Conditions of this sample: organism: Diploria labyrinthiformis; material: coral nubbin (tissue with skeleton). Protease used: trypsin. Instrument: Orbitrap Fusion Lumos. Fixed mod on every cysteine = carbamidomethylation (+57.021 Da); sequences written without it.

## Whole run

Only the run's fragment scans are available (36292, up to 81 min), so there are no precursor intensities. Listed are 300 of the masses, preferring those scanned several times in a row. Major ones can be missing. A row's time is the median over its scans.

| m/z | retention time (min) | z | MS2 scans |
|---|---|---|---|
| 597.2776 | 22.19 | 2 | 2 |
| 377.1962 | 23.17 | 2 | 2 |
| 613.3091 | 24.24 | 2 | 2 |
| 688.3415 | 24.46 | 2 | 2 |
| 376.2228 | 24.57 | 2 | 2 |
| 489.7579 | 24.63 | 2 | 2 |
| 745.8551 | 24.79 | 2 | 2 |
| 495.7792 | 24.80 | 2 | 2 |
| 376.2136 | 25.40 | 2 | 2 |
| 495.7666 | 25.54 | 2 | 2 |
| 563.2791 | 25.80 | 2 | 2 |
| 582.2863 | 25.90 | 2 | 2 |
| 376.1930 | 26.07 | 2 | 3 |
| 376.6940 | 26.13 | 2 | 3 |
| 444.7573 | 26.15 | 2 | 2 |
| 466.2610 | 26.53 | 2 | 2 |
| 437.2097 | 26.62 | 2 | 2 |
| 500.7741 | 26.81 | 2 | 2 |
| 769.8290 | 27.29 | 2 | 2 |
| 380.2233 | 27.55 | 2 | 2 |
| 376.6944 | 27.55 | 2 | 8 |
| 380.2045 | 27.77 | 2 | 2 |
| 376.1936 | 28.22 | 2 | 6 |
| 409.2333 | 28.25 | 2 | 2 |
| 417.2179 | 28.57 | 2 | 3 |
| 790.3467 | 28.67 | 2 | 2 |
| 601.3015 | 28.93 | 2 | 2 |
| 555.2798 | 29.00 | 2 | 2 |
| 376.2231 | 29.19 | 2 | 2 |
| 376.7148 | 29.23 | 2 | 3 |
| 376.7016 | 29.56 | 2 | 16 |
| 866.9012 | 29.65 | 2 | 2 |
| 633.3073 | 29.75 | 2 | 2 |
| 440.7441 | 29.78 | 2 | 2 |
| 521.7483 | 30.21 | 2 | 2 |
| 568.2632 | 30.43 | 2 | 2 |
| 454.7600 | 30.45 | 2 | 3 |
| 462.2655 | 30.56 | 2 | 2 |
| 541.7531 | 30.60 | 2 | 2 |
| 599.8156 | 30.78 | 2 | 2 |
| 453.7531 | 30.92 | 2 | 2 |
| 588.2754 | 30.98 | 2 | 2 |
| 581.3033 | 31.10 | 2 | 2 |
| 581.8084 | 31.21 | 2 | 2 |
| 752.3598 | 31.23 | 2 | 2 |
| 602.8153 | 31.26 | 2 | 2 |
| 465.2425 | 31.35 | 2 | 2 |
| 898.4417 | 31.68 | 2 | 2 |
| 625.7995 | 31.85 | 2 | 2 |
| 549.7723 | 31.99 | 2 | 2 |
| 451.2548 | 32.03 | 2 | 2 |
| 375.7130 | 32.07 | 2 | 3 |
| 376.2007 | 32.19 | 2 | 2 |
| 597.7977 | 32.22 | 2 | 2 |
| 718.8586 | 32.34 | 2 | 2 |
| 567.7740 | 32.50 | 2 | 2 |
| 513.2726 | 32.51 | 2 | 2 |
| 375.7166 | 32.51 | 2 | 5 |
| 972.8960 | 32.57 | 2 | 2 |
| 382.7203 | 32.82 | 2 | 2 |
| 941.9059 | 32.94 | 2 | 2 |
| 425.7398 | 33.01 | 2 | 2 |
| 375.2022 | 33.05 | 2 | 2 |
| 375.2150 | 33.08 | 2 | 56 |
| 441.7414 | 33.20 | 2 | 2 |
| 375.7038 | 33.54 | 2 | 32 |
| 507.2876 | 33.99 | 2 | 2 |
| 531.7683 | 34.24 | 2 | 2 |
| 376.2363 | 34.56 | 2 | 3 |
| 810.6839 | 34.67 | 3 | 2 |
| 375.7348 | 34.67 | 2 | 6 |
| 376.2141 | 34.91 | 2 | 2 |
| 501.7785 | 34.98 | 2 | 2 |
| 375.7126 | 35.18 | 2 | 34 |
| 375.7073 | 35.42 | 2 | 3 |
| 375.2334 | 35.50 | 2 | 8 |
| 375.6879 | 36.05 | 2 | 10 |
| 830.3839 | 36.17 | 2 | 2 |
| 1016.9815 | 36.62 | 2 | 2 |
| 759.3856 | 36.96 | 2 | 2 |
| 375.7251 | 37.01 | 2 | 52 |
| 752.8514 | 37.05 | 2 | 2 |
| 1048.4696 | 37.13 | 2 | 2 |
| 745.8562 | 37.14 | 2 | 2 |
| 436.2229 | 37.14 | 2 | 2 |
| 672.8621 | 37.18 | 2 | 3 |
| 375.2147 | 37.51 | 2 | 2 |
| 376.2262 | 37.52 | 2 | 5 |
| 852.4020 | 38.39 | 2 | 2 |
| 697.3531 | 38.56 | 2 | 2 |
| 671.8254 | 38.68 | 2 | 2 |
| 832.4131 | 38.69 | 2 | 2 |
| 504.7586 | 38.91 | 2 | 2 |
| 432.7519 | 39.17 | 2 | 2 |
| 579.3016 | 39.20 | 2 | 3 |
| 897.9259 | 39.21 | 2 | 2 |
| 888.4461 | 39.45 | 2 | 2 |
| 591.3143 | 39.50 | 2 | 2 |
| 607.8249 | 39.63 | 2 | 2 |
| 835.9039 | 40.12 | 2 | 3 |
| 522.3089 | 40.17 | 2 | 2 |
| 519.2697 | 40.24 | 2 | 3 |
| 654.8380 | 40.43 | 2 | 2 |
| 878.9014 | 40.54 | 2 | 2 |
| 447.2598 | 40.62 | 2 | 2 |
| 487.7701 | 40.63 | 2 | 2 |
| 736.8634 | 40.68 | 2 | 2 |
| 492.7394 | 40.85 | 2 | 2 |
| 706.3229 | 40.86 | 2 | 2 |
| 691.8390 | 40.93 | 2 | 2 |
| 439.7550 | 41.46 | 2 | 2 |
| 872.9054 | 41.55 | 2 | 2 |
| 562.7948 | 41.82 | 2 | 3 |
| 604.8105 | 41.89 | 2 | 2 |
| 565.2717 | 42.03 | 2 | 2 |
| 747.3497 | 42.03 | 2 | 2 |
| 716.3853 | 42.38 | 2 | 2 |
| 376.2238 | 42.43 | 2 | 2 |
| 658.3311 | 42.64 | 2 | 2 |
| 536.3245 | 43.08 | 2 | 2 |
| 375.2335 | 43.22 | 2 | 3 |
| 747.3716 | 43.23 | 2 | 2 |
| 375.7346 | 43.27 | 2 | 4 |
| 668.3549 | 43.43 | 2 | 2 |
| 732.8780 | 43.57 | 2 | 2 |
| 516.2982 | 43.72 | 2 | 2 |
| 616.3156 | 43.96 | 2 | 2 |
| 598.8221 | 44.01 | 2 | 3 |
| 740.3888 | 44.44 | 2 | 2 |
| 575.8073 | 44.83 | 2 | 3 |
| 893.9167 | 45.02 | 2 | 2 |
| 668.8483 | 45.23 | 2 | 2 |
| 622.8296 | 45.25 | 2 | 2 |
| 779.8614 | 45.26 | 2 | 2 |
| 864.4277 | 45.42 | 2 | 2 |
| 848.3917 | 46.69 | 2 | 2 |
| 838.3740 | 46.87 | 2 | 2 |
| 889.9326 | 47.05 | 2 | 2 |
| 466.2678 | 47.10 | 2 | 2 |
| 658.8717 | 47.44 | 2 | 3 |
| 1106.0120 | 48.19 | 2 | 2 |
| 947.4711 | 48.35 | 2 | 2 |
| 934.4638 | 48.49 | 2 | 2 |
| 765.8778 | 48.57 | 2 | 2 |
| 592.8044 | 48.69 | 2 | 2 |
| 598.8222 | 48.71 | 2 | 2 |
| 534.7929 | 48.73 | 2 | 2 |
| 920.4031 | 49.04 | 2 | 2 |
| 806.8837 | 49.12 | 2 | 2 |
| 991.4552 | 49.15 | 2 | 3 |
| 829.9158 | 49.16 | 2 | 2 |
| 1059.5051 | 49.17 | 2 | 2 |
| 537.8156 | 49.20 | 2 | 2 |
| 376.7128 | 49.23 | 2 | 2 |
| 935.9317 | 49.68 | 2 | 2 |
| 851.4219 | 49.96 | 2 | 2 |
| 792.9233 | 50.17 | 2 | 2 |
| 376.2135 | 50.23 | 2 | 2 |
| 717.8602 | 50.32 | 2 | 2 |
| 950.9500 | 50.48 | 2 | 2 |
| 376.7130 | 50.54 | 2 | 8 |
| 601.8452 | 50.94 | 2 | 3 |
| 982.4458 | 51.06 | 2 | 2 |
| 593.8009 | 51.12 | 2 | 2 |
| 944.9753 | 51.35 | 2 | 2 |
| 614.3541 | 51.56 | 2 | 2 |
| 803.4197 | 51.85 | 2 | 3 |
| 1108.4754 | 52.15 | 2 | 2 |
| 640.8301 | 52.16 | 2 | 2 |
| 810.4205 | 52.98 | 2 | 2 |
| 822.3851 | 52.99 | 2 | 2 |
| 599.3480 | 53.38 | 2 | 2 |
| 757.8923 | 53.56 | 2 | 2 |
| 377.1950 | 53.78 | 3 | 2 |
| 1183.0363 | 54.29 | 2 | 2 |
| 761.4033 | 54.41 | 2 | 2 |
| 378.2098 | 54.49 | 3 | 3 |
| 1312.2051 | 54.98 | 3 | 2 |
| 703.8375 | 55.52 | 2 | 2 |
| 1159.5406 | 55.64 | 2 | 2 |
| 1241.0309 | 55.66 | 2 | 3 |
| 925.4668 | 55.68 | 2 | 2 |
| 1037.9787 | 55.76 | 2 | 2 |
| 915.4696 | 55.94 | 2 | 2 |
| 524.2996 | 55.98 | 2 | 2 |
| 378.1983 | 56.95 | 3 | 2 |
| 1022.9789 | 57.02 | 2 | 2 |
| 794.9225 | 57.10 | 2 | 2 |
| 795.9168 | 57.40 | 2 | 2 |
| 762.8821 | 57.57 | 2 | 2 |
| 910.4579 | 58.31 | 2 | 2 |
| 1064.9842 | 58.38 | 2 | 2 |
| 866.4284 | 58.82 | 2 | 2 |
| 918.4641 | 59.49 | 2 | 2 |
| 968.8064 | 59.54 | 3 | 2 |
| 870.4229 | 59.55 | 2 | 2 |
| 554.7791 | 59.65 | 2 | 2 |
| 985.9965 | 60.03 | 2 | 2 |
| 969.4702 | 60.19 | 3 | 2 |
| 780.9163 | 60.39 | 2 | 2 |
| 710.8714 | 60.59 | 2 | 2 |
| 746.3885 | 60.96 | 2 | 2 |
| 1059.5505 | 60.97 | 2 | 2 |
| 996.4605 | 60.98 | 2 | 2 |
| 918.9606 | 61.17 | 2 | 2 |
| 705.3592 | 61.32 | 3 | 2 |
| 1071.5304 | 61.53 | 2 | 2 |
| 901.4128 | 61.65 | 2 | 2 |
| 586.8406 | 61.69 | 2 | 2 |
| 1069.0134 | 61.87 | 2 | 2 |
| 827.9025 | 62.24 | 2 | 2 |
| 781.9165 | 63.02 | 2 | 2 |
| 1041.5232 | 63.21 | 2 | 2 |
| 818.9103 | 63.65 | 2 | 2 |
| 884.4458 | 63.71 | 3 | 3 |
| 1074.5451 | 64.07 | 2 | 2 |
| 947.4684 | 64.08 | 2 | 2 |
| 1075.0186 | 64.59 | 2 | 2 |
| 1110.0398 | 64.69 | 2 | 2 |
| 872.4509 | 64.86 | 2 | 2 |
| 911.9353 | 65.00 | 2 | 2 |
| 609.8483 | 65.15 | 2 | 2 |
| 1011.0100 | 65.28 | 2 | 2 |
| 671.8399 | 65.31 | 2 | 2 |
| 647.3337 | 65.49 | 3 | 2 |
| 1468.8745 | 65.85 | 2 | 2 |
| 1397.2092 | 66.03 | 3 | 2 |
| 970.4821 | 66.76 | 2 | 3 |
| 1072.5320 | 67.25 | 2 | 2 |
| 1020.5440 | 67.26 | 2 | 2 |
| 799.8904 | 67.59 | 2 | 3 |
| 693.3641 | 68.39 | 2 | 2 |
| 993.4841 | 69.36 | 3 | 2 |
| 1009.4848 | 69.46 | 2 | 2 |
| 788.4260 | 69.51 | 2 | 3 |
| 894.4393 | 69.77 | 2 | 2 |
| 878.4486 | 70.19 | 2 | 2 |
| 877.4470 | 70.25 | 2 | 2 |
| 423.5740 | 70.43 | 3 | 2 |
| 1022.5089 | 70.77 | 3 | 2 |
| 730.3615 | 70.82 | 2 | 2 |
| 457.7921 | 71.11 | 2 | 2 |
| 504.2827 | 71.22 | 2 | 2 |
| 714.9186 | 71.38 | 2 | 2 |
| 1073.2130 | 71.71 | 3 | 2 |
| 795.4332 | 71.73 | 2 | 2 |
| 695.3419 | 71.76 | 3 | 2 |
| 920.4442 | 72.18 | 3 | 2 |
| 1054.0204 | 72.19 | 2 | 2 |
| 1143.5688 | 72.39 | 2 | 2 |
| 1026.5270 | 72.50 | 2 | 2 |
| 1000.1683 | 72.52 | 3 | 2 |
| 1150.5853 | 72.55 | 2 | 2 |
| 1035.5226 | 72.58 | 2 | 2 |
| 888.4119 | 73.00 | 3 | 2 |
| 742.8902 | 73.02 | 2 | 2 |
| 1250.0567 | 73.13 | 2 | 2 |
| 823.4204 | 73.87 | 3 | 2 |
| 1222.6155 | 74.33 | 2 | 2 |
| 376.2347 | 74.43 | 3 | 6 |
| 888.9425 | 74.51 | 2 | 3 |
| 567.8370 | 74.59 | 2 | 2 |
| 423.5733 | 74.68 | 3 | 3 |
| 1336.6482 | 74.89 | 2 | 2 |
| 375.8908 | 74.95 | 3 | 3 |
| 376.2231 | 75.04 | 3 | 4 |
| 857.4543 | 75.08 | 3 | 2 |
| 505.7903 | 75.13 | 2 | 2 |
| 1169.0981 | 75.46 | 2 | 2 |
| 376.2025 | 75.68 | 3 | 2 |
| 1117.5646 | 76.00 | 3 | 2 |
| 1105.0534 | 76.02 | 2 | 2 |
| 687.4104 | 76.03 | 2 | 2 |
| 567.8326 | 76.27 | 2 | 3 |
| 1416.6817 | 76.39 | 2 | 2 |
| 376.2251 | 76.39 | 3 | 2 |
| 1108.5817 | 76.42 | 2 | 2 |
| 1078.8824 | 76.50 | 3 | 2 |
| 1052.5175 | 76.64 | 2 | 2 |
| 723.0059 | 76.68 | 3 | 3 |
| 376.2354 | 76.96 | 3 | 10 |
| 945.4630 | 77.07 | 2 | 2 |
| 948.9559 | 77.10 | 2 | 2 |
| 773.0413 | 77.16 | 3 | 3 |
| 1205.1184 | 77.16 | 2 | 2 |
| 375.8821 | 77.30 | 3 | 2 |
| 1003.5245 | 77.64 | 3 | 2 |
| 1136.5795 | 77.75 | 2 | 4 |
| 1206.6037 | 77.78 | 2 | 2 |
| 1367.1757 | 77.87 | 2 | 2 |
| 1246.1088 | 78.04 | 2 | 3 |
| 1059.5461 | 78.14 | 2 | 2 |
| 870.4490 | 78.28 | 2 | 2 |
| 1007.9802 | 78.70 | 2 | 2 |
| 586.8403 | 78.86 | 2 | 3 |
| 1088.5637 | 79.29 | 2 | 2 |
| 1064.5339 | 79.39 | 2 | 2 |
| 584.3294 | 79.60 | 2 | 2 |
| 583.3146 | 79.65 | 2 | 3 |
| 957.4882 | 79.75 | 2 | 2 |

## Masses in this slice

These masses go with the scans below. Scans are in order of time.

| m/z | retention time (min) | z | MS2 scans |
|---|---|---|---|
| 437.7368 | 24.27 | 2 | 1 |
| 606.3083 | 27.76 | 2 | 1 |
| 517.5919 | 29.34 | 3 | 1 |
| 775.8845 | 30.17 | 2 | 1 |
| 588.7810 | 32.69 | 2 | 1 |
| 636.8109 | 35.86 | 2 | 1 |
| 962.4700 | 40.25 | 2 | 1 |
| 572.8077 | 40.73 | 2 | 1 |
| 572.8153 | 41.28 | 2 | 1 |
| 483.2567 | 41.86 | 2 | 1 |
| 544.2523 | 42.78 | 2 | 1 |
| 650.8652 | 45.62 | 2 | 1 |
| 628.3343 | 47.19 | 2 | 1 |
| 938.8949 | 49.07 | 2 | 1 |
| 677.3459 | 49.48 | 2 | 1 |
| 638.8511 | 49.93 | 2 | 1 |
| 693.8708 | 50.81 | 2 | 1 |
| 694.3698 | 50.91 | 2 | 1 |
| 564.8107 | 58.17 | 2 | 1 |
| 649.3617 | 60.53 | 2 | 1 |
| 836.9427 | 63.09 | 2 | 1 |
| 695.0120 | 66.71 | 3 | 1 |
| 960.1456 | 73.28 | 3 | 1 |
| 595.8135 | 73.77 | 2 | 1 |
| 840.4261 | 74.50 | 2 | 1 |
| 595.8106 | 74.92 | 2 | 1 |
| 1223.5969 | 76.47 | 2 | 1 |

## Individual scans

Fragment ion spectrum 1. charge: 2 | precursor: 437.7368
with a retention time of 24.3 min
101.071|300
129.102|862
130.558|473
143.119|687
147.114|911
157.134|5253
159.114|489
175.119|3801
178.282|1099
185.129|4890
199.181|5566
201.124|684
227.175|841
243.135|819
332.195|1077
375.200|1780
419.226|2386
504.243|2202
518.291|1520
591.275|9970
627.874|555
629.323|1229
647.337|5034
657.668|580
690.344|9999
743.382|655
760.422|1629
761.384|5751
Putative peptide: LAVSEAER, probability 95%
Peak annotations:
y6 690.344
y5 591.275
y7 761.384
a2 157.134
b2 185.129
y1 175.119
y4 504.243
y3 375.200

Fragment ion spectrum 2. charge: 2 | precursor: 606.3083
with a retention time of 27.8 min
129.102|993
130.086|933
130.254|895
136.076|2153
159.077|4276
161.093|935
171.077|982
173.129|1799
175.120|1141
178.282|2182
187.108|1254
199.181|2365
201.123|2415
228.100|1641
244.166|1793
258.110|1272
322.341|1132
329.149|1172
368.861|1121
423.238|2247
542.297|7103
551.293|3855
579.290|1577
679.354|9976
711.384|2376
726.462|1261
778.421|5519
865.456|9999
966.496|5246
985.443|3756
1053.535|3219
Putative peptide: TGSTSVQQTFR, probability 99%
Peak annotations:
y7 865.456
y5 679.354
y6 778.421
y8 966.496
b2 159.077
y4 551.293
y9 1053.535
y3 423.238
b3-18 228.100
int SV 187.108
b4-18 329.149
y1 175.120

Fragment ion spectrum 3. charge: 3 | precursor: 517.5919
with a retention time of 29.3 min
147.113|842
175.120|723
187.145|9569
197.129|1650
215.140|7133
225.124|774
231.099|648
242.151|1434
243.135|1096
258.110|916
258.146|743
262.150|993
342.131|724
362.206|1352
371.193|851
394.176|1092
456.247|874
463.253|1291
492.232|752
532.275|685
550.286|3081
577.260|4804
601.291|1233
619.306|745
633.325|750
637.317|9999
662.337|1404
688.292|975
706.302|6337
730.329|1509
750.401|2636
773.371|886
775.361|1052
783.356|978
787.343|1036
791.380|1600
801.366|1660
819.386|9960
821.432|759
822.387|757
Putative peptide: LQETEEALSSTSQK, probability 99%
Peak annotations:
y6 637.317
y5 550.286
y7 750.401
b7 801.366
b6 730.329
b2 242.151
y3 362.206
y4 463.253
b5 601.291
b7-18 783.356
a7 773.371
b3 371.193
y1 147.113
b2-17 225.124
y8 821.432
y6-18 619.306
y2-17 258.146
y5-18 532.275

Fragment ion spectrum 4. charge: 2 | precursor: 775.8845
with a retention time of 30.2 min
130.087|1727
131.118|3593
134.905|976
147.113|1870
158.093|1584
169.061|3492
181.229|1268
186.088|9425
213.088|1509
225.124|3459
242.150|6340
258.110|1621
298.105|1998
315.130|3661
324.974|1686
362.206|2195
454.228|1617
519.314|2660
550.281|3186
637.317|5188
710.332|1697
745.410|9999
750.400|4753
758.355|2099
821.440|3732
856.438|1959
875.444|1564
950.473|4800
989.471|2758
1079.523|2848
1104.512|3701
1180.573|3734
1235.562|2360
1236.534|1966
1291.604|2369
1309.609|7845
Same neutral mass as scan 3, at another charge. The peaks in common include that scan's b2, y1, y3, y5, y6, y7 and y8.
Putative peptide: LQETEEALSSTSQK, probability 99%
Peak annotations:
y12 1309.609
b2 242.150
y6 637.317
y9 950.473
y7 750.400
y11 1180.573
y8 821.440
b2-17 225.124
y5 550.281
y10 1079.523
y12-18 1291.604
y3 362.206
y1 147.113
y1-17 130.087
y13-18^2+ 710.332
int QE 258.110
b4-18 454.228

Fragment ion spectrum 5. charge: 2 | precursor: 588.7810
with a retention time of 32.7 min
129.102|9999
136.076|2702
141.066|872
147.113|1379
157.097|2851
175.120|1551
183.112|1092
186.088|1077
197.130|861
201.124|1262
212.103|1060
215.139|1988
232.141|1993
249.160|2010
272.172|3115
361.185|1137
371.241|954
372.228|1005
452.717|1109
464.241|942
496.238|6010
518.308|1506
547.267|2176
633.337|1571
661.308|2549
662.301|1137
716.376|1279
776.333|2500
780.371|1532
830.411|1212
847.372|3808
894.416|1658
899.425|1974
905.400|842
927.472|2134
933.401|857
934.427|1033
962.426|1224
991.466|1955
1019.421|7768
Putative peptide: ANPNM[Oxidation]DFVPR, probability 99%
Peak annotations:
y8^2+ 496.238
y2 272.172
y8-64 927.472
y8 991.466
y7 894.416
y5 633.337
y1 175.120
y6 780.371
y4 518.308
y6-64 716.376
y7-64 830.411
b2 186.088
y3 371.241
y8-64^2+ 464.241

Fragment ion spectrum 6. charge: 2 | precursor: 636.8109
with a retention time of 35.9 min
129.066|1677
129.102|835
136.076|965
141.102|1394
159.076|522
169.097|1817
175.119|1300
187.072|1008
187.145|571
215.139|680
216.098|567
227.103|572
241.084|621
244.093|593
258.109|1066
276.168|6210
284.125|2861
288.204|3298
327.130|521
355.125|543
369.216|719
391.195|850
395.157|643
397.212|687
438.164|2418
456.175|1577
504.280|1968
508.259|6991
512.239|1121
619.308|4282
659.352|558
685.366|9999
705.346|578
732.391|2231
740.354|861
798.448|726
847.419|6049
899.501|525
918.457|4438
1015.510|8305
Putative peptide: AGEPADLDIDTR, probability 99%
Peak annotations:
y9 1015.510
y9^2+ 508.259
y2 276.168
y7 847.419
y8 918.457
y5 619.308
int GEP 284.125
y6 732.391
y4 504.280
int PA 169.097
b2 129.066
int PA-28 141.102
y1 175.119
int PADLD 512.239
b3 258.109
int GE 187.072
y3 391.195
int PADL 397.212
int EP 227.103
int GE-28 159.076

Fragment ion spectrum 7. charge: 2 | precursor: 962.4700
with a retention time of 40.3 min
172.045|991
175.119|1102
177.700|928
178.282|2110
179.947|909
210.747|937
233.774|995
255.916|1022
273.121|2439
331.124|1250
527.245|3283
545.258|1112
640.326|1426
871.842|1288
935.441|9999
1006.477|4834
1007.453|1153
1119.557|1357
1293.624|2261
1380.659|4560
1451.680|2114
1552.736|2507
Putative peptide: no confident match

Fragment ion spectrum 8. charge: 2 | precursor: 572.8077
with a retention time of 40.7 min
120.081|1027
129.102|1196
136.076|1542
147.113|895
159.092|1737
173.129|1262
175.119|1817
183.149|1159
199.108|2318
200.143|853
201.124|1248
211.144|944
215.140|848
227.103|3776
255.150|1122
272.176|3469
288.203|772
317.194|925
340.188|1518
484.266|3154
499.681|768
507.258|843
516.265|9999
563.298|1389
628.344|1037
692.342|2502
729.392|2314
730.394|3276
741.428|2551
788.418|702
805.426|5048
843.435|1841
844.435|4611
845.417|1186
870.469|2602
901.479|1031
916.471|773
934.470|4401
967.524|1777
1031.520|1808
Putative peptide: IPELEQM[Oxidation]IR, probability 99%
Peak annotations:
y8^2+ 516.265
y6 805.426
y7 934.470
int PE 227.103
y8-64^2+ 484.266
y7-64 870.469
y6-64 741.428
y5 692.342
int PE-28 199.108
y1 175.119
y8 1031.520
y8-64 967.524
b3 340.188
y4 563.298
a2 183.149
y5-64 628.344
b2 211.144
y8-18^2+ 507.258
y2 288.203

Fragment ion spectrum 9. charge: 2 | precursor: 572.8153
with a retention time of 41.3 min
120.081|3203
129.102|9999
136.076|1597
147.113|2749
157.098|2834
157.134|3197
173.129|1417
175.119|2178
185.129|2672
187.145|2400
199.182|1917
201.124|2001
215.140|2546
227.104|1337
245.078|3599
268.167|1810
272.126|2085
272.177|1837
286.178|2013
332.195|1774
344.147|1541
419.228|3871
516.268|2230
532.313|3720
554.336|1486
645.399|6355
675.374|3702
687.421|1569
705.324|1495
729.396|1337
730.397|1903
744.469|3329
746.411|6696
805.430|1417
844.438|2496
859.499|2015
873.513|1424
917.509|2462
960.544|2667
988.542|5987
Putative peptide: GVDEVLLSGQK, probability 99%
Peak annotations:
a2 129.102
y6 645.399
y9 988.542
y4 419.228
y5 532.313
y7 744.469
b2 157.098
y1 147.113
b3 272.126
y3 332.195
int VDE 344.147
y8 873.513

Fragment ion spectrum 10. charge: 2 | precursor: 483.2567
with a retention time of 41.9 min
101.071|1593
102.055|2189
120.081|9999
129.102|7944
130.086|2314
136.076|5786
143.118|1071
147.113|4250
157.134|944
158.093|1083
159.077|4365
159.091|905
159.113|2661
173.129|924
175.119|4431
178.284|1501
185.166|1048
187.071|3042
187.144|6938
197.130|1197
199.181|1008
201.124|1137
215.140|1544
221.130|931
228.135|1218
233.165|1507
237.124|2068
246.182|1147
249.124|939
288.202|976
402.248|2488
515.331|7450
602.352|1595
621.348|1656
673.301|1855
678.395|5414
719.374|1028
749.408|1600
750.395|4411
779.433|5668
Putative peptide: DATYLNLR, probability 99%
Peak annotations:
y4 515.331
imm(Y) 136.076
y6 779.433
y5 678.395
y1 175.119
a2 159.077
b2 187.071
y3 402.248
y1-17 158.093
y2 288.202

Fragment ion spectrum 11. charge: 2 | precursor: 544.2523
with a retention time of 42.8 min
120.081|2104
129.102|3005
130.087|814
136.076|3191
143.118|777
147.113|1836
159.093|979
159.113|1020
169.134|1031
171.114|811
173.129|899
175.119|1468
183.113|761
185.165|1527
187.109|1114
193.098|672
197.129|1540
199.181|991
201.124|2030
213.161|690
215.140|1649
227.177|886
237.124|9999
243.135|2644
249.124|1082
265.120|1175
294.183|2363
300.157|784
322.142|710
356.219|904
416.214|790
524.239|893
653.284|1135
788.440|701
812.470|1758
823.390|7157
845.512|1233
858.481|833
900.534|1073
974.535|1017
Putative peptide: TYGLEDDFK, probability 99%
Peak annotations:
a2 237.124
y7 823.390
imm(Y) 136.076
y1-18 129.102
int LE 243.135
y2 294.183
imm(F) 120.081
y1 147.113
int LE-28 215.140
b2 265.120
y5 653.284
y4 524.239
y1-17 130.087
int GL 171.114
int GLE 300.157
int GL-28 143.118
b3 322.142

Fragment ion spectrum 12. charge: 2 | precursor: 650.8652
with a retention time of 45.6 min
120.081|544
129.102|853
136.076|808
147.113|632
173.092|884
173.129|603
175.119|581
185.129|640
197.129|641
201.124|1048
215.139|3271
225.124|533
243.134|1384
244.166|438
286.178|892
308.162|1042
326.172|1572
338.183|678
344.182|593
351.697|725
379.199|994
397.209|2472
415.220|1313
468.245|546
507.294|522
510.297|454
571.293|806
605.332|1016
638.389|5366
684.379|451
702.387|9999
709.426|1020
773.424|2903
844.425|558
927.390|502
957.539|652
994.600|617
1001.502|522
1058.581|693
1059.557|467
Putative peptide: EITALAPPTM[Oxidation]KI, probability 99%
Peak annotations:
y6 702.387
y6-64 638.389
a2 215.139
y7 773.424
b4-18 397.209
b3-18 326.172
b2 243.134
b4 415.220
y7-64 709.426
y5 605.332
int ITA 286.178
int TA 173.092
int PPTM[Oxidation]K 571.293
y6^2+ 351.697
y9 957.539
int AL 185.129
y10-64 994.600
b3 344.182
b2-18 225.124
b5-18 510.297
y6-18 684.379

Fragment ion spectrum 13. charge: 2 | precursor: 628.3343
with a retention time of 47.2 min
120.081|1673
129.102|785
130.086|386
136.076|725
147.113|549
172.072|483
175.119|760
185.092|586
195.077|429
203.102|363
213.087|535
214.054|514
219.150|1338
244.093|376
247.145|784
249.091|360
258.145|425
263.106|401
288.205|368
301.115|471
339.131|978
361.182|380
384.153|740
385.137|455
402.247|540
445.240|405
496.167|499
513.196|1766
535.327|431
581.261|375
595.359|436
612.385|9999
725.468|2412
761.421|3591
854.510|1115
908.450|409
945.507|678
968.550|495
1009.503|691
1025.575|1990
Putative peptide: ETGNELPINLR, probability 99%
Peak annotations:
y5 612.385
y6 725.468
y9 1025.575
b5-18 513.196
y7 854.510
y1 175.119
b4-18 384.153
y3 402.247
b2-18 213.087
y8 968.550
int GN 172.072
int GNE 301.115
b4-17 385.137
y5-17 595.359
int NE 244.093
y2 288.205
a2 203.102

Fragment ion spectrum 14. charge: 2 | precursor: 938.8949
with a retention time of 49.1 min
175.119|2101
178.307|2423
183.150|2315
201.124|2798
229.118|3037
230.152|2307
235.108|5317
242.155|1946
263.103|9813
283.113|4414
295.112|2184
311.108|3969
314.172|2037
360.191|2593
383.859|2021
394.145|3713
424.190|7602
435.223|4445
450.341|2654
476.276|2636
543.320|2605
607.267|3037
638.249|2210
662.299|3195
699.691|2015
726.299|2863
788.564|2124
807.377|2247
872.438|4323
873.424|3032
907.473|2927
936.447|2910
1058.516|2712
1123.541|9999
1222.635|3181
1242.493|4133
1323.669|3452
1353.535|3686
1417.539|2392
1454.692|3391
Putative peptide: unidentified

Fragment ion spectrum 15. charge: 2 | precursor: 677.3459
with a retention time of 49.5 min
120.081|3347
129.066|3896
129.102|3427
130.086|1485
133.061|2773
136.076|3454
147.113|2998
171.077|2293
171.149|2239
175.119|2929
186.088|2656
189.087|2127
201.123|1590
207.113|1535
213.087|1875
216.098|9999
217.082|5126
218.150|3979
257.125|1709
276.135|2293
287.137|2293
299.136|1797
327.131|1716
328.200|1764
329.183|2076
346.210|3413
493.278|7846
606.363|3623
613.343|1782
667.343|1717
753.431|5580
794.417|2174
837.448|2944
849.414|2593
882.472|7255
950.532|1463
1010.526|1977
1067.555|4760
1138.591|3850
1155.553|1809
Putative peptide: TNAGQEFLFQAK, probability 99%
Peak annotations:
b2 216.098
y4 493.278
y7 882.472
y6 753.431
y9 1067.555
y2 218.150
int AG 129.066
y10 1138.591
y5 606.363
y1-18 129.102
y3 346.210
imm(F) 120.081
y1 147.113
int NA 186.088
int FQ 276.135
b3 287.137
y3-17 329.183
y8 1010.526
y3-18 328.200
b4-17 327.131
int AGQ 257.125
y2-17 201.123
y1-17 130.086

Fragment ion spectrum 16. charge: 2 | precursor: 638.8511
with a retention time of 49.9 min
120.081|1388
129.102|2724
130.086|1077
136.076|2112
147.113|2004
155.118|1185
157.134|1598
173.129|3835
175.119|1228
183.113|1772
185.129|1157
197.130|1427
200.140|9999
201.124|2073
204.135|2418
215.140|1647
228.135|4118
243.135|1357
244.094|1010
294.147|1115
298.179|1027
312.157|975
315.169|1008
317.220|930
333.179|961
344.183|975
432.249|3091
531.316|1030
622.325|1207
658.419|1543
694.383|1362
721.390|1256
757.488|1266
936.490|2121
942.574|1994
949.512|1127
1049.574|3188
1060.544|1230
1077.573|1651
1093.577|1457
Putative peptide: NILNQYVVEGK, probability 99%
Peak annotations:
a2 200.140
b2 228.135
y9 1049.574
y4 432.249
y1-18 129.102
y2 204.135
y8 936.490
imm(Y) 136.076
y1 147.113
y6 694.383
y1-17 130.086
y5 531.316
y3-18 315.169
y3 333.179

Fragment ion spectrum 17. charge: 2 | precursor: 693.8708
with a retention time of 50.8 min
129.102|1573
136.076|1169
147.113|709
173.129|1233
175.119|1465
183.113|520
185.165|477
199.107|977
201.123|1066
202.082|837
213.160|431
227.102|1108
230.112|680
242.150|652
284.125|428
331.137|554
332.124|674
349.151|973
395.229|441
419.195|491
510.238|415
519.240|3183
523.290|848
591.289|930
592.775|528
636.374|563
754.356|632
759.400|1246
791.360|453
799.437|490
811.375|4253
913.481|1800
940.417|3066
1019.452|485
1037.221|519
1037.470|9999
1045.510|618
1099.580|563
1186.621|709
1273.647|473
Putative peptide: LSSSVNYLQTFK, probability 99%
Peak annotations:
y7 913.481
y1-18 129.102
a2 173.129
imm(Y) 136.076
b2 201.123
y4 523.290
y1 147.113
y10 1186.621
y5 636.374
y9 1099.580
b2-18 183.113
y6 799.437
y11 1273.647
y3 395.229

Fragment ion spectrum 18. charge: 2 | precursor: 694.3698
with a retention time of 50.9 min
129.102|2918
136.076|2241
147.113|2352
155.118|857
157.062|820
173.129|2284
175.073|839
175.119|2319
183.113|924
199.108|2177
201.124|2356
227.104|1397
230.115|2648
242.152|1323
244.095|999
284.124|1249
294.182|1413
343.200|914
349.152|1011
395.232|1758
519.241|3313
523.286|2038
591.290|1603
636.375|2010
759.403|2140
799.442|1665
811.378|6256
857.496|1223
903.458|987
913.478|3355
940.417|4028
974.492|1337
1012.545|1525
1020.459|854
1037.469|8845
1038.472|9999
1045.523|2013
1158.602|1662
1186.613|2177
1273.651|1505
Putative peptide: LSSSVNYLQTFK selected as M+1, probability 99%
Peak annotations:
y7 913.478
y1-18 129.102
b2 201.124
y1 147.113
a2 173.129
imm(Y) 136.076
y10 1186.613
y4 523.286
y5 636.375
y3 395.232
y6 799.442
y8 1012.545
y11 1273.651
y2 294.182
b9-18 974.492
b2-18 183.113
int LQT 343.200

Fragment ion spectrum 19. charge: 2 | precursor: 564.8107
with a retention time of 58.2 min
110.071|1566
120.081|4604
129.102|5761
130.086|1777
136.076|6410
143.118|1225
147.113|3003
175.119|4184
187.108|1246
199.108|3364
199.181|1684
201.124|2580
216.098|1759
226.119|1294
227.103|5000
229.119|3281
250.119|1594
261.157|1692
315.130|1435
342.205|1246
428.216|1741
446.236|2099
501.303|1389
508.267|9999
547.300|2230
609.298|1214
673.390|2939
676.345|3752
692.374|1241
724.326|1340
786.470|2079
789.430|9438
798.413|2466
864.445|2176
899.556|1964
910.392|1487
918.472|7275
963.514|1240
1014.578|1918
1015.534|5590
Relative to scan 8, the neutral mass is about 15.99 Da lighter. Recurring here: that scan's y1. Moved by the same mass: scan 8's y4 to 547.300, y5 to 676.345, y6 to 789.430, y7 to 918.472, y8 to 1015.534.
Putative peptide: IPELEQMIR, probability 99%
Peak annotations:
y8^2+ 508.267
y6 789.430
y7 918.472
y8 1015.534
y1 175.119
y5 676.345
y4 547.300

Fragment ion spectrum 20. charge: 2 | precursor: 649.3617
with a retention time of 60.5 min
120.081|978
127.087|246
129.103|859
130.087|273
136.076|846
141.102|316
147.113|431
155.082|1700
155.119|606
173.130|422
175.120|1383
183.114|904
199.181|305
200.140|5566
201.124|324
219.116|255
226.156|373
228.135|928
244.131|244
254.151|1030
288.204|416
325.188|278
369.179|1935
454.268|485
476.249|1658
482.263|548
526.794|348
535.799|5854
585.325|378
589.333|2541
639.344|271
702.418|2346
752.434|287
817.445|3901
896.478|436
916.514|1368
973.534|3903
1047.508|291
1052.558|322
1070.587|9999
Putative peptide: NLPGVDILSVDR, probability 99%
Peak annotations:
y10 1070.587
y10^2+ 535.799
a2 200.140
y9 973.534
y7 817.445
y5 589.333
y6 702.418
int PGVD 369.179
int PG 155.082
y4 476.249
y1 175.120
y8 916.514
int PGV 254.151
b2 228.135
int LS-18 183.114
int PGVDI 482.263
int LS-28 173.130
y10-18^2+ 526.794
int LS 201.124
b3 325.188
int PG-28 127.087

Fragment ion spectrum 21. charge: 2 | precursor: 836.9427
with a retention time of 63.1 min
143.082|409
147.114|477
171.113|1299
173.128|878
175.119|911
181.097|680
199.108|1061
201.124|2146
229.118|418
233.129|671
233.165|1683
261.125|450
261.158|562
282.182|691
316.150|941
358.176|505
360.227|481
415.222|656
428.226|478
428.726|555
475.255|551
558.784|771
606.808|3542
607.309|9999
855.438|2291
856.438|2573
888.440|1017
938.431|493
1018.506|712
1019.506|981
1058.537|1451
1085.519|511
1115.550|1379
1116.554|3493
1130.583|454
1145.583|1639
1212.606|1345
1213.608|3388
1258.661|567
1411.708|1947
Putative peptide: VTVDLSGINN[Deamidated]ALDAAAK, probability 50%; or VTVDLSGIN[Deamidated]NALDAAAK, probability 45%
Positional isomers that this scan does not fully resolve.
Peak annotations under the best match:
b2 201.124
y12 1145.583
y11 1058.537
y9 888.440
a2 173.128
b3-18 282.182
b4 415.222
y13 1258.661
y5 475.255
y4 360.227
y1 147.114

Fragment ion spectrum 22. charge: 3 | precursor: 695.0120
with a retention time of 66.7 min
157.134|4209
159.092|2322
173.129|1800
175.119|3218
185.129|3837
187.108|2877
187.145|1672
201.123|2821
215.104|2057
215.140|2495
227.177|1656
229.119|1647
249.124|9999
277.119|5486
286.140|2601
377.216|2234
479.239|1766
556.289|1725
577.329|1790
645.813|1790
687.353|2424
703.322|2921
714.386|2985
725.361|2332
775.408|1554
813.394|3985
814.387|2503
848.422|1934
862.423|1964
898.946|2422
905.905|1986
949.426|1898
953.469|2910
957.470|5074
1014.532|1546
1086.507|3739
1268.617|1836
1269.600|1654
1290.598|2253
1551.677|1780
Putative peptide: unidentified

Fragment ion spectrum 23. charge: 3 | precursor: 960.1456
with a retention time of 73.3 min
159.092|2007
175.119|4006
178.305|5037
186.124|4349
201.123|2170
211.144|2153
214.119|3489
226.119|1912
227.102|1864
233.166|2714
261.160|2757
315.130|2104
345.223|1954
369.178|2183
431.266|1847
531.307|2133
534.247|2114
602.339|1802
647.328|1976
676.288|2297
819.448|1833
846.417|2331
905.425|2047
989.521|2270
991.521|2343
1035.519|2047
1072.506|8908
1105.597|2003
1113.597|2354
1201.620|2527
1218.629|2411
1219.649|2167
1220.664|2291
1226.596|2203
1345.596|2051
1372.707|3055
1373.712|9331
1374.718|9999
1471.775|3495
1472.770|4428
Putative peptide: no confident match

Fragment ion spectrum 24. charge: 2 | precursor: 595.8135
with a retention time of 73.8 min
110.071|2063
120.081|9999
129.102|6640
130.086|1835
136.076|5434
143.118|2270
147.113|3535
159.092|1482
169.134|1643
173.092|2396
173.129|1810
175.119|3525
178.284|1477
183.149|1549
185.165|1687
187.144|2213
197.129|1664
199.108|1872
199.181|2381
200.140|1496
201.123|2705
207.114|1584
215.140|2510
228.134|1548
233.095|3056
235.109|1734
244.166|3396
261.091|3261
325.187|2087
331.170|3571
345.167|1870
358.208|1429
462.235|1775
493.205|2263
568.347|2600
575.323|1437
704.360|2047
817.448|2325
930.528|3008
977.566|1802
Putative peptide: MELLELWEK, probability 99%
Peak annotations:
y1-18 129.102
y1 147.113
b2 261.091
a2 233.095
y7 930.528
y6 817.448
y5 704.360
y1-17 130.086
y3 462.235
imm(W) 159.092
y4 575.323

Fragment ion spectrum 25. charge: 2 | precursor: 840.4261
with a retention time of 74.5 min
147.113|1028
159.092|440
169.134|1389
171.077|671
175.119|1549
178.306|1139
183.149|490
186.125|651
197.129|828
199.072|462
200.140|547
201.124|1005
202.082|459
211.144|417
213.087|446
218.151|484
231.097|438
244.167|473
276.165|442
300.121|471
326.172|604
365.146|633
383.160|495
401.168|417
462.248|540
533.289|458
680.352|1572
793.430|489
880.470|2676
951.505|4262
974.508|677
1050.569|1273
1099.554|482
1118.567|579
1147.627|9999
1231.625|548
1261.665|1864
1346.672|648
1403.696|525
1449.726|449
Putative peptide: ETSTNPVASIFAWTR, probability 99%
Peak annotations:
y10 1147.627
y8 951.505
y7 880.470
y11 1261.665
y5 680.352
y1 175.119
int PV-28 169.134
y9 1050.569
int SI 201.124
int PV 197.129
y3 462.248
y6 793.430
b3-18 300.121
y4 533.289
y13 1449.726
b2-18 213.087
y2 276.165
imm(W) 159.092
b2 231.097
b4-18 401.168

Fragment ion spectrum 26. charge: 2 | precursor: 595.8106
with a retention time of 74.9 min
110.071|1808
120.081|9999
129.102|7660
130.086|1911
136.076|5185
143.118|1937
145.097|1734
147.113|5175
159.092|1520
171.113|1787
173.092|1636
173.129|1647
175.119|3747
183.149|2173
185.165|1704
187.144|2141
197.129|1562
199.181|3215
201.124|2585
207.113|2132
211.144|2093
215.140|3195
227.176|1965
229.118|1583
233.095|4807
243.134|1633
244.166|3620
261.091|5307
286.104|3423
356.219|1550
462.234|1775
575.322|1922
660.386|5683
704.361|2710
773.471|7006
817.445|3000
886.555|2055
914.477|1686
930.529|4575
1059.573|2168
The same precursor as scan 24. Recurring here: scan 24's b2, y1, y3, y4, y5, y6 and y7.
Putative peptide: MELLELWEK, probability 99%
Peak annotations:
y1-18 129.102
b2 261.091
y1 147.113
a2 233.095
y7 930.529
y6 817.445
y5 704.361
y8 1059.573
y4 575.322
y1-17 130.086
y3 462.234
int ELL 356.219
imm(W) 159.092

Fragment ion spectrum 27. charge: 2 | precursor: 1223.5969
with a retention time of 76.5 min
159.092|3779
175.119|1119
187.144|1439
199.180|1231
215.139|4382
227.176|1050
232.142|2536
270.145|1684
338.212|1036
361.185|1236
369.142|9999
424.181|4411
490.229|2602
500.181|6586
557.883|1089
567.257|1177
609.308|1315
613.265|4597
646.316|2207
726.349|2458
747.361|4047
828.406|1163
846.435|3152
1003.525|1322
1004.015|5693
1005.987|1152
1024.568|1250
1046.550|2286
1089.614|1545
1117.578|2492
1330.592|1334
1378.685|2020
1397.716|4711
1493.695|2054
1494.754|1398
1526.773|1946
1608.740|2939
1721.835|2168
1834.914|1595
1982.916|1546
Putative peptide: [Gln->pyro-Glu]-QAADMILLNDNFASIVTGVEEGR, probability 90%
Peak annotations:
b4 369.142
b5 500.181
b6 613.265
y7 747.361
y8 846.435
y4 490.229
y2 232.142
y11 1117.578
b7 726.349
y10 1046.550
y6 646.316
y14 1493.695
y13 1378.685
y3 361.185
int IL-28 199.180
y8-18 828.406
y1 175.119
int IL 227.176

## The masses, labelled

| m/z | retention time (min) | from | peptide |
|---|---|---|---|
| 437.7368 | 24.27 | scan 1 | LAVSEAER |
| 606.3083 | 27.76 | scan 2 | TGSTSVQQTFR |
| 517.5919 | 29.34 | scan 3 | LQETEEALSSTSQK |
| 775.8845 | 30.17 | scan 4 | LQETEEALSSTSQK |
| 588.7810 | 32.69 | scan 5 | ANPNM[Oxidation]DFVPR |
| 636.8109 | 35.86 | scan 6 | AGEPADLDIDTR |
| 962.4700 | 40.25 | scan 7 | not assigned |
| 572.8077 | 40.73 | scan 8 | IPELEQM[Oxidation]IR |
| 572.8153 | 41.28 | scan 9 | GVDEVLLSGQK |
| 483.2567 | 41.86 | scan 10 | DATYLNLR |
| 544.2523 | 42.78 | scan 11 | TYGLEDDFK |
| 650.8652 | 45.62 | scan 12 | EITALAPPTM[Oxidation]KI |
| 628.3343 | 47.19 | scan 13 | ETGNELPINLR |
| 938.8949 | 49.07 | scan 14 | not assigned |
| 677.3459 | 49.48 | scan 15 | TNAGQEFLFQAK |
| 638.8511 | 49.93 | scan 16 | NILNQYVVEGK |
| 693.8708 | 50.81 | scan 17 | LSSSVNYLQTFK |
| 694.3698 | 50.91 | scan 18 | LSSSVNYLQTFK selected as M+1 |
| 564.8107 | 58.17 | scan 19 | IPELEQMIR |
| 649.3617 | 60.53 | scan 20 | NLPGVDILSVDR |
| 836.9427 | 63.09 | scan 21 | VTVDLSGINN[Deamidated]ALDAAAK (site uncertain) |
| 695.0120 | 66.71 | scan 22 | not assigned |
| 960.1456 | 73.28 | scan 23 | not assigned |
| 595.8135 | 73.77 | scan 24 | MELLELWEK |
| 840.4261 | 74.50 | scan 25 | ETSTNPVASIFAWTR |
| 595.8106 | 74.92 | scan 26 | MELLELWEK |
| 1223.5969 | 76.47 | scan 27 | [Gln->pyro-Glu]-QAADMILLNDNFASIVTGVEEGR |